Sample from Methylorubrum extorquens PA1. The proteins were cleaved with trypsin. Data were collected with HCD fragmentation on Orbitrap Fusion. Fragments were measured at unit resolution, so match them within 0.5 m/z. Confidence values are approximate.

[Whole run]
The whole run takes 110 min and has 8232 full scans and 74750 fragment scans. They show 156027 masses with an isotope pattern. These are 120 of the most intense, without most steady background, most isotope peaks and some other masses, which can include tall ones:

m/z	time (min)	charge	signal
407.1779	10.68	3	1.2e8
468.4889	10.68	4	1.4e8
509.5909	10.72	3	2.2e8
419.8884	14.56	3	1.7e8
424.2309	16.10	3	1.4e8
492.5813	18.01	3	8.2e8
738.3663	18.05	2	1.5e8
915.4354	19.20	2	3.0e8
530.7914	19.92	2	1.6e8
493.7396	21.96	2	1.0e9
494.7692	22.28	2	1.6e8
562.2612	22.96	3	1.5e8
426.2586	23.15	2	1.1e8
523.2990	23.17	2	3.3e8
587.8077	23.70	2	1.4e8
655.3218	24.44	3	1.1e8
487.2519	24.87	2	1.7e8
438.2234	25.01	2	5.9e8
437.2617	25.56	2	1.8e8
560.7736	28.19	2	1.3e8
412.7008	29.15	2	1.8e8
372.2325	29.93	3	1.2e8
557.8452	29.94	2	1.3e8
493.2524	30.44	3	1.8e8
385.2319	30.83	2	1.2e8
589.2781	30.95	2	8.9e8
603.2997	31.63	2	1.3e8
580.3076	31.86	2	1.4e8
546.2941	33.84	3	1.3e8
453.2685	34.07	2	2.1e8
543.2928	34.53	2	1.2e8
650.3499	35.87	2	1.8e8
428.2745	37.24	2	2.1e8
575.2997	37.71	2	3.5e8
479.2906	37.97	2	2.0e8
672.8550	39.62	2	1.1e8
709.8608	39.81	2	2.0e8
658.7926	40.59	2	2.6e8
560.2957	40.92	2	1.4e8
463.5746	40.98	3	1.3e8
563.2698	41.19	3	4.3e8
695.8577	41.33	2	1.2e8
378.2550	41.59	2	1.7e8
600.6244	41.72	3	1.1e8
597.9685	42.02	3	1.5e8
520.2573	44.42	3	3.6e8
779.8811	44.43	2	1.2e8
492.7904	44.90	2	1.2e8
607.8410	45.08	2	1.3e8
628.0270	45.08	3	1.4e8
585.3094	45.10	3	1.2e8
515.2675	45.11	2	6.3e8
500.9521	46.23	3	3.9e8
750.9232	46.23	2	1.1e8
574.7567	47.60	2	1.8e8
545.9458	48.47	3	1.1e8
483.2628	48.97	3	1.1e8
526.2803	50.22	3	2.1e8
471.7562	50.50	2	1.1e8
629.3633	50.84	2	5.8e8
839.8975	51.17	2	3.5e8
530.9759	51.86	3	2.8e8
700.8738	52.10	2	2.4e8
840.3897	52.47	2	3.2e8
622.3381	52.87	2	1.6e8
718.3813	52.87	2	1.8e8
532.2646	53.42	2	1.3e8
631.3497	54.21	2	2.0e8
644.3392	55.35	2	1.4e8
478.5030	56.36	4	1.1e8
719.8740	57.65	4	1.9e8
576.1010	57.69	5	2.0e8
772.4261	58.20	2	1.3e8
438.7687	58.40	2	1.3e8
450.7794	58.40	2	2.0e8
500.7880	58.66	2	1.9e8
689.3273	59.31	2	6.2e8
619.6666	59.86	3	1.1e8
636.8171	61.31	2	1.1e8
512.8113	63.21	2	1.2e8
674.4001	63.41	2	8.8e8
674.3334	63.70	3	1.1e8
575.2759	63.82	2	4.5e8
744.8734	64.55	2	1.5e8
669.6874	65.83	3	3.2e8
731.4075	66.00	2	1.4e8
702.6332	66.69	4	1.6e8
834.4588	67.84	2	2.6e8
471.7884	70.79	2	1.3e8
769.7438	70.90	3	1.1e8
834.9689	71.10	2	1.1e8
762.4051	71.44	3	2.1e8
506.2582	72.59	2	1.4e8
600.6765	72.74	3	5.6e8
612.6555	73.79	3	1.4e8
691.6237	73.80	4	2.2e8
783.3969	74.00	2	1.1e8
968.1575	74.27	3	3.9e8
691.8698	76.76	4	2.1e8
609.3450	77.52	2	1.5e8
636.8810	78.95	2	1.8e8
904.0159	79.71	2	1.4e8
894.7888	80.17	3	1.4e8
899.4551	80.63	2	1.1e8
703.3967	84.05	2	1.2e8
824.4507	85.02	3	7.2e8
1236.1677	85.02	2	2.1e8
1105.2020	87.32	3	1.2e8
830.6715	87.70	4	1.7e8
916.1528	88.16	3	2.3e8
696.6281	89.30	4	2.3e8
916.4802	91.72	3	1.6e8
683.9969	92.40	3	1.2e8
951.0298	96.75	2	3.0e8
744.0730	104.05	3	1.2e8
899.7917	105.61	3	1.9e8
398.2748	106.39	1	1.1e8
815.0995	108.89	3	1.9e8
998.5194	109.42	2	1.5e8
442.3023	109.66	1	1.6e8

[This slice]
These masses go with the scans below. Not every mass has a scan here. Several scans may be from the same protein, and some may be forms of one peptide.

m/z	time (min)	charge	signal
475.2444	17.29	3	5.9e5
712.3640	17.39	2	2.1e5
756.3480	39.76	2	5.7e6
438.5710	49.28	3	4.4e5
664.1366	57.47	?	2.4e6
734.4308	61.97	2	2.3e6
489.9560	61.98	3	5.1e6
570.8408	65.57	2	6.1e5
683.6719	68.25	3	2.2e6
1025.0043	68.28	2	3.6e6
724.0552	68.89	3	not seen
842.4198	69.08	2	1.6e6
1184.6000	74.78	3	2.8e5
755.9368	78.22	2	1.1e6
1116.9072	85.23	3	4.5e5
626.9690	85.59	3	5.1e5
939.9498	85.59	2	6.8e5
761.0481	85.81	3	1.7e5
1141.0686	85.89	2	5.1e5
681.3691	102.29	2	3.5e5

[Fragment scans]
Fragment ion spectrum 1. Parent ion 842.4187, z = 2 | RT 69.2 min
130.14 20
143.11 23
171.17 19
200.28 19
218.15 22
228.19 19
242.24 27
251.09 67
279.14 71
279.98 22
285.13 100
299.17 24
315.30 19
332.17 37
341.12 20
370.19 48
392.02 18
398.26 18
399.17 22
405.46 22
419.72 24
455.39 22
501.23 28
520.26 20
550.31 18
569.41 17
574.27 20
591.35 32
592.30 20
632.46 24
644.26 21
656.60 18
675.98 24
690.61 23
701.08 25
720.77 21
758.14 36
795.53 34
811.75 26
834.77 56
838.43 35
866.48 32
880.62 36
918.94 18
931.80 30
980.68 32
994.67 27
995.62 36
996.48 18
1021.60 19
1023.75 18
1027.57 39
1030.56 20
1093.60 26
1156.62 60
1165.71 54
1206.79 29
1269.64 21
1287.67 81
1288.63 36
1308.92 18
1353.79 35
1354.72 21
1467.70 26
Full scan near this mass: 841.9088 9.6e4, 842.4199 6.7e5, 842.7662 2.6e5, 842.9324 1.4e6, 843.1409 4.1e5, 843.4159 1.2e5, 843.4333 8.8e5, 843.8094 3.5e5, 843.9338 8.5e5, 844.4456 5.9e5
Peak annotations: 251.09 is a2, 279.14 is b2, 501.23 is y4-17, 520.26 is b4, 574.27 is b5-17, 591.35 is b5, 632.46 is y5, 795.53 is y6, 866.48 is y7, 994.67 is y8, 1093.60 is y9
Plausible peptides:
1. DYIQAVQAYNTEIR (very strong, 99%)
Source protein: LemA family protein (BK022_00730, A0A1S1P5F0, Methylorubrum extorquens)

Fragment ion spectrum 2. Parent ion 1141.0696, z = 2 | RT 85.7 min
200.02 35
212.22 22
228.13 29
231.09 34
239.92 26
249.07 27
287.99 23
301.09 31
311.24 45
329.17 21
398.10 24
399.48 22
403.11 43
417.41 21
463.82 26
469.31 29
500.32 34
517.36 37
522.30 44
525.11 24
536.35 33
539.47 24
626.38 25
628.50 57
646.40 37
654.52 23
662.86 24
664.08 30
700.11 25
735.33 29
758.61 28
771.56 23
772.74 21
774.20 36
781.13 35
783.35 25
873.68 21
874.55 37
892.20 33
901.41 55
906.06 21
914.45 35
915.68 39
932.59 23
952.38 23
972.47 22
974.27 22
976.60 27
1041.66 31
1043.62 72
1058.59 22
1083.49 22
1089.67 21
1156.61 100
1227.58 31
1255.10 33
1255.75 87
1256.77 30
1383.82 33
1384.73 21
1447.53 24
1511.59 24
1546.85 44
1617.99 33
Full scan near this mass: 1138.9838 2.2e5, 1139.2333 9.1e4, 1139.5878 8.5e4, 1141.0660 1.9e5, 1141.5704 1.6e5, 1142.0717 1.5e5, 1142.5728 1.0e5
Peak annotations: 249.07 is y2, 403.11 is b3, 522.30 is b10^2+, 536.35 is y5, 628.50 is b12^2+, 664.08 is y6, 735.33 is y7, 774.20 is b14^2+, 873.68 is a8 or b16^2+, 901.41 is b8, 972.47 is b9, 1043.62 is b10, 1156.61 is b11, 1255.75 is b12, 1256.77 is b12 iso1, 1383.82 is b13, 1384.73 is b13 iso1, 1511.59 is y14, 1546.85 is b14, 1617.99 is b15
Plausible peptides:
1. VFRAPAQMAALVQYAQTADTE (very strong, 99%)
Source protein: Uncharacterized protein (Mchl_3885, B7KXU5, Methylorubrum extorquens)

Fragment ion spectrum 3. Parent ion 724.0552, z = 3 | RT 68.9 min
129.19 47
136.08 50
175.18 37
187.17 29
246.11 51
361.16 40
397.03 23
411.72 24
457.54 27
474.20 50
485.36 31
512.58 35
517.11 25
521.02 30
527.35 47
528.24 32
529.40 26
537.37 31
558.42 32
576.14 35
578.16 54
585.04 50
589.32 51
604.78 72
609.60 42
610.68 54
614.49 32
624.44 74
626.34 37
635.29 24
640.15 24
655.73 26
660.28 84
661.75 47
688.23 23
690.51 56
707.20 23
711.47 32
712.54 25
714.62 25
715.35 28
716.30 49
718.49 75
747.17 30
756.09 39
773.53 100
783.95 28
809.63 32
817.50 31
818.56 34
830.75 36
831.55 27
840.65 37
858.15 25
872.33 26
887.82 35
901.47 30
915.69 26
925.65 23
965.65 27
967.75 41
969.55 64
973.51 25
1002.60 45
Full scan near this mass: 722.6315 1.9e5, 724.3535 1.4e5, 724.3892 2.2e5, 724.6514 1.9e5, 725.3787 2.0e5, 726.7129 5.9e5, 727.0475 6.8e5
Peak annotations: 129.19 is a1, 175.18 is y1, 246.11 is y2, 361.16 is y3, 474.20 is y4, 485.36 is b8^2+, 537.37 is y10^2+, 585.04 is b10^2+, 589.32 is y5, 624.44 is b5, 635.29 is b11^2+, 660.28 is y6, 711.47 is b6, 747.17 is b13-18^2+, 756.09 is b13^2+, 773.53 is y7, 830.75 is y15^2+, 840.65 is b7, 901.47 is y8, 969.55 is b8, 1002.60 is y9
Plausible peptides:
1. RLQLLSEEQATQLADLDAR (very strong, 99%)
Source protein: Chromosome partitioning protein ParA (KEC54_03885, A0AAX3WK28, Methylorubrum extorquens)

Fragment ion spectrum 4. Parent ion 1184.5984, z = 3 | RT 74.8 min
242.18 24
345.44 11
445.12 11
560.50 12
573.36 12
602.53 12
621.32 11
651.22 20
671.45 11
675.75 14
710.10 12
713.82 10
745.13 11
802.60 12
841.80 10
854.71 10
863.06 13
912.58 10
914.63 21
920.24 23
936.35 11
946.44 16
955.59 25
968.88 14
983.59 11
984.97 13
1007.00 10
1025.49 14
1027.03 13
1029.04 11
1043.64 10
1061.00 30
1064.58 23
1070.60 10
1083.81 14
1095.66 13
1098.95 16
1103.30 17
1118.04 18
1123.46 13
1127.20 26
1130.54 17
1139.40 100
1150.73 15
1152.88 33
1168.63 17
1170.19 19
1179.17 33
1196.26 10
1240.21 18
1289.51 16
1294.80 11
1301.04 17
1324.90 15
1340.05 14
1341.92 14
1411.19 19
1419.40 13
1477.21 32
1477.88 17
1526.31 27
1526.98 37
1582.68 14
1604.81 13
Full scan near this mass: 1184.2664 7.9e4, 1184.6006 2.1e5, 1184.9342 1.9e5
Peak annotations: 242.18 is b3-18, 560.50 is y6, 946.44 is a10 or y26^3+, 984.97 is y27^3+, 1043.64 is y10, 1061.00 is y29^3+, 1139.40 is y20^2+, 1240.21 is y22^2+, 1289.51 is y23^2+, 1340.05 is y24^2+, 1419.40 is y26^2+, 1477.21 is y27^2+, 1526.31 is y28^2+
Plausible peptides:
1. ATSIQVDASTVSDPEKFKQFQ[Deamidated]EAQNQLSGALGR (very weak, 25%)
2. ATSIQVDASTVSDPEKFKQ[Deamidated]FQEAQNQLSGALGR (very weak, 20%)
3. ATSIQVDASTVSDPEKFKQFQEAQNQ[Deamidated]LSGALGR (very weak, 5%)
4. ATSIQVDASTVSDPEKFKQFQEAQNQLSGALGR via the M+1 peak (very weak, 5%)
5. another sequence or form (weak, 45%)
Source protein: LemA family protein (BK022_00730, A0A1S1P5F0, Methylorubrum extorquens), if the peptide is right

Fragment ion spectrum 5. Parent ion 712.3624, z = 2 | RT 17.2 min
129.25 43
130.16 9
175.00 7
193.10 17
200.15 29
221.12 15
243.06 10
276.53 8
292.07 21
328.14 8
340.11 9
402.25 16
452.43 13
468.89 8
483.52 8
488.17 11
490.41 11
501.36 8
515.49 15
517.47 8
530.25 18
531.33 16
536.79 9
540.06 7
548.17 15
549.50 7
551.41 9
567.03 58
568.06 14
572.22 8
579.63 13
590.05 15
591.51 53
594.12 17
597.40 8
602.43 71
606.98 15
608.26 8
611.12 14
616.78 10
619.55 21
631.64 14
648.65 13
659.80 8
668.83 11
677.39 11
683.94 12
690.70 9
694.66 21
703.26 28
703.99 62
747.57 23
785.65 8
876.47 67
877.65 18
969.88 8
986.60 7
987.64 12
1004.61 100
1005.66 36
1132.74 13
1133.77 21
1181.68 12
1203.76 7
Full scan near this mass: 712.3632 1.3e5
Peak annotations: 175.00 is y1, 193.10 is a2, 221.12 is b2, 292.07 is b3, 402.25 is b4-18, 490.41 is y4, 530.25 is b5-18, 548.17 is b5, 567.03 is y9^2+, 602.43 is y10^2+, 619.55 is y5, 677.39 is b6, 683.94 is y11^2+, 703.26 is parent-18^2+, 747.57 is y6, 876.47 is y7, 877.65 is y7 iso1, 986.60 is y8-18, 1004.61 is y8, 1005.66 is y8 iso1, 1132.74 is y9, 1203.76 is y10
Plausible peptides:
1. GYAKQEQETLTR (very strong, 99%)
Source protein: LemA family protein (BK022_00730, A0A1S1P5F0, Methylorubrum extorquens)

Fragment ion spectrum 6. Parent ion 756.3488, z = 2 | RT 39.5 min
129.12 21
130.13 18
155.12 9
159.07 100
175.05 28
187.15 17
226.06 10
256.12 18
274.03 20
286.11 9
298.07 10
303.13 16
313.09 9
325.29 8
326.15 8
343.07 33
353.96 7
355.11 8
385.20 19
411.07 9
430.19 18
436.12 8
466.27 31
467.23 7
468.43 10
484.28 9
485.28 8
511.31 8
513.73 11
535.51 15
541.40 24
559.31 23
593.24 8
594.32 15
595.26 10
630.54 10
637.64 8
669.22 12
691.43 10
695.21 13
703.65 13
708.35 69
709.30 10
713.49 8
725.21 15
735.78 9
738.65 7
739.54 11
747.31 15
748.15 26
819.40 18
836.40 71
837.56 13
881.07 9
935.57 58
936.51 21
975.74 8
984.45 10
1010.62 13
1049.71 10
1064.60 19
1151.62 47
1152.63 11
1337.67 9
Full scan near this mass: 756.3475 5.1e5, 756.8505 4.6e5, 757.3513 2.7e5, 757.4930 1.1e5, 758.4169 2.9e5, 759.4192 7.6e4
Peak annotations: 159.07 is Imm-W, 175.05 is b2 or y1, 303.13 is y2, 343.07 is b3-18, 430.19 is b4-18, 466.27 is y3, 467.23 is y3 iso1, 468.43 is y7^2+, 559.31 is b5-18, 594.32 is y4, 708.35 is y5, 709.30 is y5 iso1, 747.31 is parent-18^2+, 819.40 is y6-17, 836.40 is y6, 837.56 is y6 iso1, 935.57 is y7, 936.51 is y7 iso1, 1064.60 is y8, 1151.62 is y9, 1152.63 is y9 iso1, 1337.67 is y10
Plausible peptides:
1. SSWSEVQNQYQR (very strong, 99%)
Source protein: LemA family protein (BK022_00730, A0A1S1P5F0, Methylorubrum extorquens)

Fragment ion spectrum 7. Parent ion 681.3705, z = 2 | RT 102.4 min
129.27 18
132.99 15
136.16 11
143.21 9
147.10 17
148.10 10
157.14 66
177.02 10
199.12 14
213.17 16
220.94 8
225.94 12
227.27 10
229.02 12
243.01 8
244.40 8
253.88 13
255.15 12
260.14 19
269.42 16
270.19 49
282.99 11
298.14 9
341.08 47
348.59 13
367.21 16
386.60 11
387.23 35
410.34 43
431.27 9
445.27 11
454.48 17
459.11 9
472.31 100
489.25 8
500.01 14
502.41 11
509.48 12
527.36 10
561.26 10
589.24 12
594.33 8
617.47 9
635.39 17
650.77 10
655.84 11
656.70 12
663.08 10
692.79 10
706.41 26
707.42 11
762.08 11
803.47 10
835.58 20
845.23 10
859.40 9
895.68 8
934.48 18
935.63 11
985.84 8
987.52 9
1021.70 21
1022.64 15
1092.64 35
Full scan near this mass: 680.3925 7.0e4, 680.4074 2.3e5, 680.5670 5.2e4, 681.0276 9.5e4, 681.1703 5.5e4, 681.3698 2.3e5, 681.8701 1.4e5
Peak annotations: 136.16 is Imm-Y, 147.10 is y1, 157.14 is b1, 260.14 is y2, 270.19 is b2, 341.08 is b3, 410.34 is b4-18, 472.31 is y4, 527.36 is b5, 635.39 is y5, 706.41 is y6, 707.42 is y6 iso1, 835.58 is y7, 934.48 is y8, 935.63 is y8 iso1, 987.52 is b9, 1021.70 is y9, 1022.64 is y9 iso1, 1092.64 is y10
Plausible peptides:
1. [Carbamyl]-LLASVEAYPDLK (strong, 90%)
Source protein: LemA family protein (BK022_00730, A0A1S1P5F0, Methylorubrum extorquens)

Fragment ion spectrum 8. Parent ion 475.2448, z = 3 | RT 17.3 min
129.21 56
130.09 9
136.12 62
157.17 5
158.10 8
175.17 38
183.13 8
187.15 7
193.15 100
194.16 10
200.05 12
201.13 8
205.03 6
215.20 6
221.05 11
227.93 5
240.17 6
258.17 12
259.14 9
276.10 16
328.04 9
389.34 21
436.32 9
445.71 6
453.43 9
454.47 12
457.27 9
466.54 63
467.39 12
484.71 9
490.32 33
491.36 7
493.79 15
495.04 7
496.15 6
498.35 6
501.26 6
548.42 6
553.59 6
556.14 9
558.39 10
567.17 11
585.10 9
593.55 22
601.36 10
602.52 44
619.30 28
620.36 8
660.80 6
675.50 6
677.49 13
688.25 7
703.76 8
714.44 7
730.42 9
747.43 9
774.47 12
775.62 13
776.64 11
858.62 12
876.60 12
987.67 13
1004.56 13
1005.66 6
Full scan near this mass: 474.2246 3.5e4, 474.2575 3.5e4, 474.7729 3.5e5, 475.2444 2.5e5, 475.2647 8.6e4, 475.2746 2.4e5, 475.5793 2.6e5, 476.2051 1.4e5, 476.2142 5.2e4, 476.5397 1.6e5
Same neutral mass as scan 5, at another charge and at about the same time. Recurring here: that scan's y1, y4, y5, y6, y7, y8, y9^2+ and y10^2+.
Peak annotations: 136.12 is Imm-Y, 157.17 is y1-18, 158.10 is y1-17, 175.17 is y1, 193.15 is a2, 221.05 is b2, 258.17 is y2-18, 276.10 is y2, 389.34 is y3, 490.32 is y4, 491.36 is y4 iso1, 548.42 is b5, 567.17 is y9^2+, 593.55 is y10-18^2+, 601.36 is y5-18, 602.52 is y10^2+, 619.30 is y5, 620.36 is y5 iso1, 677.49 is b6, 747.43 is y6, 876.60 is y7, 1004.56 is y8, 1005.66 is y8 iso1
Plausible peptides:
1. GYAKQEQETLTR (very strong, 99%)
Source protein: LemA family protein (BK022_00730, A0A1S1P5F0, Methylorubrum extorquens)

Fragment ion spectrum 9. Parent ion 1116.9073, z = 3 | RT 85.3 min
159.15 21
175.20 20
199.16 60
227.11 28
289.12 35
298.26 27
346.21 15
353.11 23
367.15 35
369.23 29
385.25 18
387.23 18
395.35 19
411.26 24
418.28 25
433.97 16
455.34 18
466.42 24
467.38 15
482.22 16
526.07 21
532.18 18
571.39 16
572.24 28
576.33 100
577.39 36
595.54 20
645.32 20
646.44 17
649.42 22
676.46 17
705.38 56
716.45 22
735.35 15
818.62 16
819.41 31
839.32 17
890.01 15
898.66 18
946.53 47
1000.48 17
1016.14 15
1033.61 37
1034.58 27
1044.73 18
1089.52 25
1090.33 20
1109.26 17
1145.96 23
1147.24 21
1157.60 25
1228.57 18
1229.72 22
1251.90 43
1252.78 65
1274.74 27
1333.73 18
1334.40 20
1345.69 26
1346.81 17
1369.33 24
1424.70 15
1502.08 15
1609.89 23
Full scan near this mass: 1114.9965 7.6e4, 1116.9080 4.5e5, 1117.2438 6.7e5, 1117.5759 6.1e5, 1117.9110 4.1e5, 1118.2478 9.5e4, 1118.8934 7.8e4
Peak annotations: 175.20 is y1, 199.16 is a2, 227.11 is b2, 289.12 is y2, 298.26 is b3, 385.25 is b4, 418.28 is y3, 466.42 is b5-18, 576.33 is y5, 577.39 is y5 iso1, 705.38 is y6, 946.53 is y8, 1016.14 is y18-18^2+, 1033.61 is y9, 1034.58 is y9 iso1, 1089.52 is y19^2+, 1145.96 is y20^2+, 1251.90 is y22^2+, 1274.74 is y11, 1345.69 is y12, 1346.81 is y12 iso1
Plausible peptides:
1. LLASVEAYPDLKSNQNFLALQSQLEGTENR (very strong, 99%)
Source protein: LemA family protein (BK022_00730, A0A1S1P5F0, Methylorubrum extorquens)

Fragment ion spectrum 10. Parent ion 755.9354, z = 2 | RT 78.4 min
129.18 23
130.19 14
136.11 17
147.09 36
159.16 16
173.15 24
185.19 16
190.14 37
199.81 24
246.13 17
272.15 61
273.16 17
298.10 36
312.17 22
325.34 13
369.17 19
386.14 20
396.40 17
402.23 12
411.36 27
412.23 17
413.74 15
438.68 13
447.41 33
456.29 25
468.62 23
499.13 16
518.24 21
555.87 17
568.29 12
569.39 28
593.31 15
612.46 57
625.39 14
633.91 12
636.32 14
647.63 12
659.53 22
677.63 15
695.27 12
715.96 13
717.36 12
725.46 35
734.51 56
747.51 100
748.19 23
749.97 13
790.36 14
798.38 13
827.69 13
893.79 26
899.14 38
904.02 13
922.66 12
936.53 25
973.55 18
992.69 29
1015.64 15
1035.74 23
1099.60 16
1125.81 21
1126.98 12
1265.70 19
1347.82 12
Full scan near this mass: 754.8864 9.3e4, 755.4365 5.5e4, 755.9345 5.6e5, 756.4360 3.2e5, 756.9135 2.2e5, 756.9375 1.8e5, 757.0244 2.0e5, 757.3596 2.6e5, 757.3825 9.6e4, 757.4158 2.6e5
Peak annotations: 129.18 is y1-18, 147.09 is y1, 246.13 is y2, 369.17 is b3-17, 386.14 is b3, 499.13 is b4, 612.46 is b5, 899.14 is y8, 936.53 is b8, 1035.74 is b9, 1125.81 is y10, 1126.98 is y10 iso1, 1265.70 is b11, 1347.82 is b12-17
Plausible peptides:
1. [Carbamyl]-RADLIPNLVETVK (moderate, 75%)
2. another sequence or form (very weak, 25%)
Source protein: LemA family protein (BK022_00730, A0A1S1P5F0, Methylorubrum extorquens), if the peptide is right

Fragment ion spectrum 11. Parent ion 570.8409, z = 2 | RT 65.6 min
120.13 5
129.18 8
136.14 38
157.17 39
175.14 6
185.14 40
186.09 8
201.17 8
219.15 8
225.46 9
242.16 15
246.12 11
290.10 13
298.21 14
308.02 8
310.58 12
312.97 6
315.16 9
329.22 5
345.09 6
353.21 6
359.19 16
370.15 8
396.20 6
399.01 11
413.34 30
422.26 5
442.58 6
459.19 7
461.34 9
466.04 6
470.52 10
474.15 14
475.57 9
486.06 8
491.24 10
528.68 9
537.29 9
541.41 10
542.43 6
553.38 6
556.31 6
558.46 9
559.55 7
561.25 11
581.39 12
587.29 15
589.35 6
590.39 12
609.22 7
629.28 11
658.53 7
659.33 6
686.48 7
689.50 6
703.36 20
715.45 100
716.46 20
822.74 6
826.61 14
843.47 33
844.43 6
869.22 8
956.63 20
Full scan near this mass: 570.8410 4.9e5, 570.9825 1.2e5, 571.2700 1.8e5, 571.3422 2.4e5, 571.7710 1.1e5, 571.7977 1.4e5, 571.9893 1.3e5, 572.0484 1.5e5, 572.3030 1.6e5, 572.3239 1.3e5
Peak annotations: 157.17 is a2, 175.14 is y1, 185.14 is b2, 246.12 is y2, 298.21 is b3, 359.19 is y3, 422.26 is y8^2+, 474.15 is y4, 537.29 is b6-17, 587.29 is y5, 658.53 is y6, 715.45 is y7, 716.46 is y7 iso1, 843.47 is y8, 844.43 is y8 iso1, 956.63 is y9
Plausible peptides:
1. ALLQGALDIAR (very strong, 99%)
Source protein: Chromosome partitioning protein ParA (KEC54_03885, A0AAX3WK28, Methylorubrum extorquens)

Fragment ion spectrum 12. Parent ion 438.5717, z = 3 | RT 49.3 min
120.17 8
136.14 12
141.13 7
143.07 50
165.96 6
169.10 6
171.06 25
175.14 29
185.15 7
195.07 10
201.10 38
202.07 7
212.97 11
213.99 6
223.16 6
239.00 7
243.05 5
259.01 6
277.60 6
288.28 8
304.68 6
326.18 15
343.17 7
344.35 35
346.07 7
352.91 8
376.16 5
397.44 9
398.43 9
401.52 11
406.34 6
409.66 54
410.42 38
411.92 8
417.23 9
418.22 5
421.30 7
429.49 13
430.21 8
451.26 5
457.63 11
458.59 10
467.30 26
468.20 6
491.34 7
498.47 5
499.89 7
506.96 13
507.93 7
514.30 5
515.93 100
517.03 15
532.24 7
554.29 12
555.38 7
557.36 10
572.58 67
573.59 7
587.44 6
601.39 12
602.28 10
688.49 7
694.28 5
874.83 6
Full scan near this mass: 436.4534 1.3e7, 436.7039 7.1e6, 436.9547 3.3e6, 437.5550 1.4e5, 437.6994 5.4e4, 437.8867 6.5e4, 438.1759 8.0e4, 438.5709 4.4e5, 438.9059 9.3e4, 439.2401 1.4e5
Peak annotations: 143.07 is a2, 171.06 is b2, 175.14 is y1, 344.35 is y9^3+ or y6-18^2+, 409.66 is y7^2+, 467.30 is y8^2+, 506.96 is y9-18^2+, 515.93 is y9^2+, 557.36 is y5-17, 572.58 is y10^2+
Plausible peptides:
1. AVLPDLMEGGRR (very strong, 99%)
Source protein: Chromosome partitioning protein ParA (KEC54_03885, A0AAX3WK28, Methylorubrum extorquens)

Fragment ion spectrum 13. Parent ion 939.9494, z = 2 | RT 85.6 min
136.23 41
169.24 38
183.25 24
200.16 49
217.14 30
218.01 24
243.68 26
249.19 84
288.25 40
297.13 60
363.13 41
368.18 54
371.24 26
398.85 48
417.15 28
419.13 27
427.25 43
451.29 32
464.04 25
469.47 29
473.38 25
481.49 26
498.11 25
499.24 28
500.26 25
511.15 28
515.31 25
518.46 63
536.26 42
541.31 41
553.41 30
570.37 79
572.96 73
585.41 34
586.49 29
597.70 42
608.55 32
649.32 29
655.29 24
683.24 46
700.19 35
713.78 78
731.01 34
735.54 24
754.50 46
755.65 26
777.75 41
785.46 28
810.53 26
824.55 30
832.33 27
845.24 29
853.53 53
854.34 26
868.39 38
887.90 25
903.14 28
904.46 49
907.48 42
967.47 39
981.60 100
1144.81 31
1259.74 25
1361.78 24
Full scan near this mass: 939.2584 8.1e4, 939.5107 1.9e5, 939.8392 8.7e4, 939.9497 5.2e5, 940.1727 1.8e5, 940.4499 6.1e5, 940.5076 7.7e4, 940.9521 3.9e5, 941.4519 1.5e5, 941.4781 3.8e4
Compared with scan 2, this peptide measures about 402.24 Da lighter. The peaks in common include that scan's y2, y5 and y7. Shifted by that mass: that scan's b8 to 499.24 (b5 here), b9 to 570.37 (b6 here), b11 to 754.50 (b8 here), b12 to 853.53 (b9 here), b13 to 981.60 (b10 here).
Peak annotations: 136.23 is Imm-Y, 169.24 is b2, 249.19 is y2, 368.18 is b4, 417.15 is y4-18, 499.24 is b5, 536.26 is y5, 553.41 is b6-17, 570.37 is b6, 735.54 is y7, 754.50 is b8, 755.65 is b8 iso1, 853.53 is b9, 854.34 is b9 iso1, 981.60 is b10
Plausible peptides:
1. APAQMAALVQYAQTADTE (very strong, 98%)
Source protein: Uncharacterized protein (Mchl_3885, B7KXU5, Methylorubrum extorquens)

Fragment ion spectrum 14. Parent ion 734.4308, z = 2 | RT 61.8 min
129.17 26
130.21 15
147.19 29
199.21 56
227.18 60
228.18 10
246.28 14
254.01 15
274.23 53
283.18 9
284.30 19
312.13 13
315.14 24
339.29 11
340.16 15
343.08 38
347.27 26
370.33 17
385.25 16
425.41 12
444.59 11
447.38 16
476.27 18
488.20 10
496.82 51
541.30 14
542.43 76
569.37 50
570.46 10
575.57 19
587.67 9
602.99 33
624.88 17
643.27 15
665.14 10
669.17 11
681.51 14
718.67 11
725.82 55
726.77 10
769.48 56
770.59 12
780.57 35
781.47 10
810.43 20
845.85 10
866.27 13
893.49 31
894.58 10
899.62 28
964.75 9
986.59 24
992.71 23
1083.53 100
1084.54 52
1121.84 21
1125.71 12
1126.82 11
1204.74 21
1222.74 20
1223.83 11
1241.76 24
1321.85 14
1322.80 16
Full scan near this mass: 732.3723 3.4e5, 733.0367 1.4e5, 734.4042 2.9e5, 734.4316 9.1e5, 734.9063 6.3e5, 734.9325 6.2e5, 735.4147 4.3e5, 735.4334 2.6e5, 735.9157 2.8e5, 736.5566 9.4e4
Peak annotations: 129.17 is a1 or y1-18, 147.19 is y1, 246.28 is y2, 315.14 is a3, 343.08 is b3, 347.27 is y3, 476.27 is y4, 496.82 is b9^2+, 541.30 is a5, 569.37 is b5, 570.46 is b5 iso1, 575.57 is y5, 725.82 is parent-18^2+, 780.57 is b7, 781.47 is b7 iso1, 893.49 is b8, 894.58 is b8 iso1, 899.62 is y8, 992.71 is b9, 1121.84 is b10, 1125.71 is y10, 1204.74 is b11-18, 1222.74 is b11, 1223.83 is b11 iso1, 1321.85 is b12
Plausible peptides:
1. RADLIPNLVETVK (very strong, 99%)
Source protein: LemA family protein (BK022_00730, A0A1S1P5F0, Methylorubrum extorquens)

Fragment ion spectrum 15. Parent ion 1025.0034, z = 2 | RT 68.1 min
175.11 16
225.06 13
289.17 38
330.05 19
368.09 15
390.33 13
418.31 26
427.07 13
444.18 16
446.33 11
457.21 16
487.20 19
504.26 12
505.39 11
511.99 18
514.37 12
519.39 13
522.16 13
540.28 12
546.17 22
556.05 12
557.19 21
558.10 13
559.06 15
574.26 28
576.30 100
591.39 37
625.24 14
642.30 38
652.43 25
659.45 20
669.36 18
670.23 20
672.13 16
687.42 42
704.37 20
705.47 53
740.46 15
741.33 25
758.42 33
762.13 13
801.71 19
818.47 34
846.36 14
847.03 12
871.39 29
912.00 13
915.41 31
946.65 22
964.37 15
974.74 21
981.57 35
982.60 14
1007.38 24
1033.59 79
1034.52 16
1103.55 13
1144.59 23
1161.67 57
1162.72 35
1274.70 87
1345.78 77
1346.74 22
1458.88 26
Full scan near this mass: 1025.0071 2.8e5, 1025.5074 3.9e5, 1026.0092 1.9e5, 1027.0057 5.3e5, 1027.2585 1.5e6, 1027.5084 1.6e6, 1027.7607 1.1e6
Compared with scan 9, the neutral mass is about 1299.71 Da lighter. Recurring here: scan 9's y2, y3, y5, y6, y8, y9, y11 and y12.
Peak annotations: 175.11 is y1, 289.17 is y2, 418.31 is y3, 444.18 is b4, 519.39 is y4, 574.26 is b5-17, 576.30 is y5, 591.39 is b5, 687.42 is b6-17, 704.37 is b6, 705.47 is y6, 758.42 is b7-17, 818.47 is y7, 946.65 is y8, 981.57 is y17^2+, 1033.59 is y9, 1034.52 is y9 iso1, 1103.55 is b10, 1144.59 is y10-17, 1161.67 is y10, 1162.72 is y10 iso1, 1274.70 is y11, 1345.78 is y12, 1346.74 is y12 iso1, 1458.88 is y13
Plausible peptides:
1. SNQNFLALQSQLEGTENR (very strong, 99%)
Source protein: LemA family protein (BK022_00730, A0A1S1P5F0, Methylorubrum extorquens)

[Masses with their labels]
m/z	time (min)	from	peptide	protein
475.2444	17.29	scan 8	GYAKQEQETLTR	LemA family protein (A0A1S1P5F0)
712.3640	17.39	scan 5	GYAKQEQETLTR	LemA family protein (A0A1S1P5F0)
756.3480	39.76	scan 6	SSWSEVQNQYQR	LemA family protein (A0A1S1P5F0)
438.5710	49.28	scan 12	AVLPDLMEGGRR	Chromosome partitioning protein ParA (A0AAX3WK28)
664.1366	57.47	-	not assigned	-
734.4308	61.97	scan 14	RADLIPNLVETVK	LemA family protein (A0A1S1P5F0)
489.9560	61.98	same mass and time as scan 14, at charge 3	RADLIPNLVETVK	LemA family protein (A0A1S1P5F0)
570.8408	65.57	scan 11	ALLQGALDIAR	Chromosome partitioning protein ParA (A0AAX3WK28)
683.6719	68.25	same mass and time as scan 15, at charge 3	SNQNFLALQSQLEGTENR	LemA family protein (A0A1S1P5F0)
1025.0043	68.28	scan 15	SNQNFLALQSQLEGTENR	LemA family protein (A0A1S1P5F0)
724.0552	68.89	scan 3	RLQLLSEEQATQLADLDAR	Chromosome partitioning protein ParA (A0AAX3WK28)
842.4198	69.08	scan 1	DYIQAVQAYNTEIR	LemA family protein (A0A1S1P5F0)
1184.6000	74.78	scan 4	ATSIQVDASTVSDPEKFKQFQ[Deamidated]EAQNQLSGALGR (only a guess)	LemA family protein (A0A1S1P5F0), if the peptide is right
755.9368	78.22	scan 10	[Carbamyl]-RADLIPNLVETVK (uncertain)	LemA family protein (A0A1S1P5F0), if the peptide is right
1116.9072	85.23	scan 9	LLASVEAYPDLKSNQNFLALQSQLEGTENR	LemA family protein (A0A1S1P5F0)
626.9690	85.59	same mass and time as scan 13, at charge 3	APAQMAALVQYAQTADTE	Uncharacterized protein (B7KXU5)
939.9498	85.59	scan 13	APAQMAALVQYAQTADTE	Uncharacterized protein (B7KXU5)
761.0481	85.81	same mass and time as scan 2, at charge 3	VFRAPAQMAALVQYAQTADTE	Uncharacterized protein (B7KXU5)
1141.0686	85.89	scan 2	VFRAPAQMAALVQYAQTADTE	Uncharacterized protein (B7KXU5)
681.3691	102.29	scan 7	[Carbamyl]-LLASVEAYPDLK	LemA family protein (A0A1S1P5F0)

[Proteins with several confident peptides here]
- Scans 1, 5, 6, 7, 8, 9, 14 and 15: 7 peptides of LemA family protein (BK022_00730, A0A1S1P5F0, Methylorubrum extorquens). These scans cover residues 50-86, 127-156 and 163-176 of its 211 residues. Scans 4 and 10 may belong here too.
- Scans 2 and 13: 2 peptides of Uncharacterized protein (Mchl_3885, B7KXU5, Methylorubrum extorquens). These scans cover residues 61-81 of its 81 residues.
- Scans 3, 11 and 12: 3 peptides of Chromosome partitioning protein ParA (KEC54_03885, A0AAX3WK28, Methylorubrum extorquens). These scans cover residues 39-50, 242-260 and 452-462 of its 515 residues.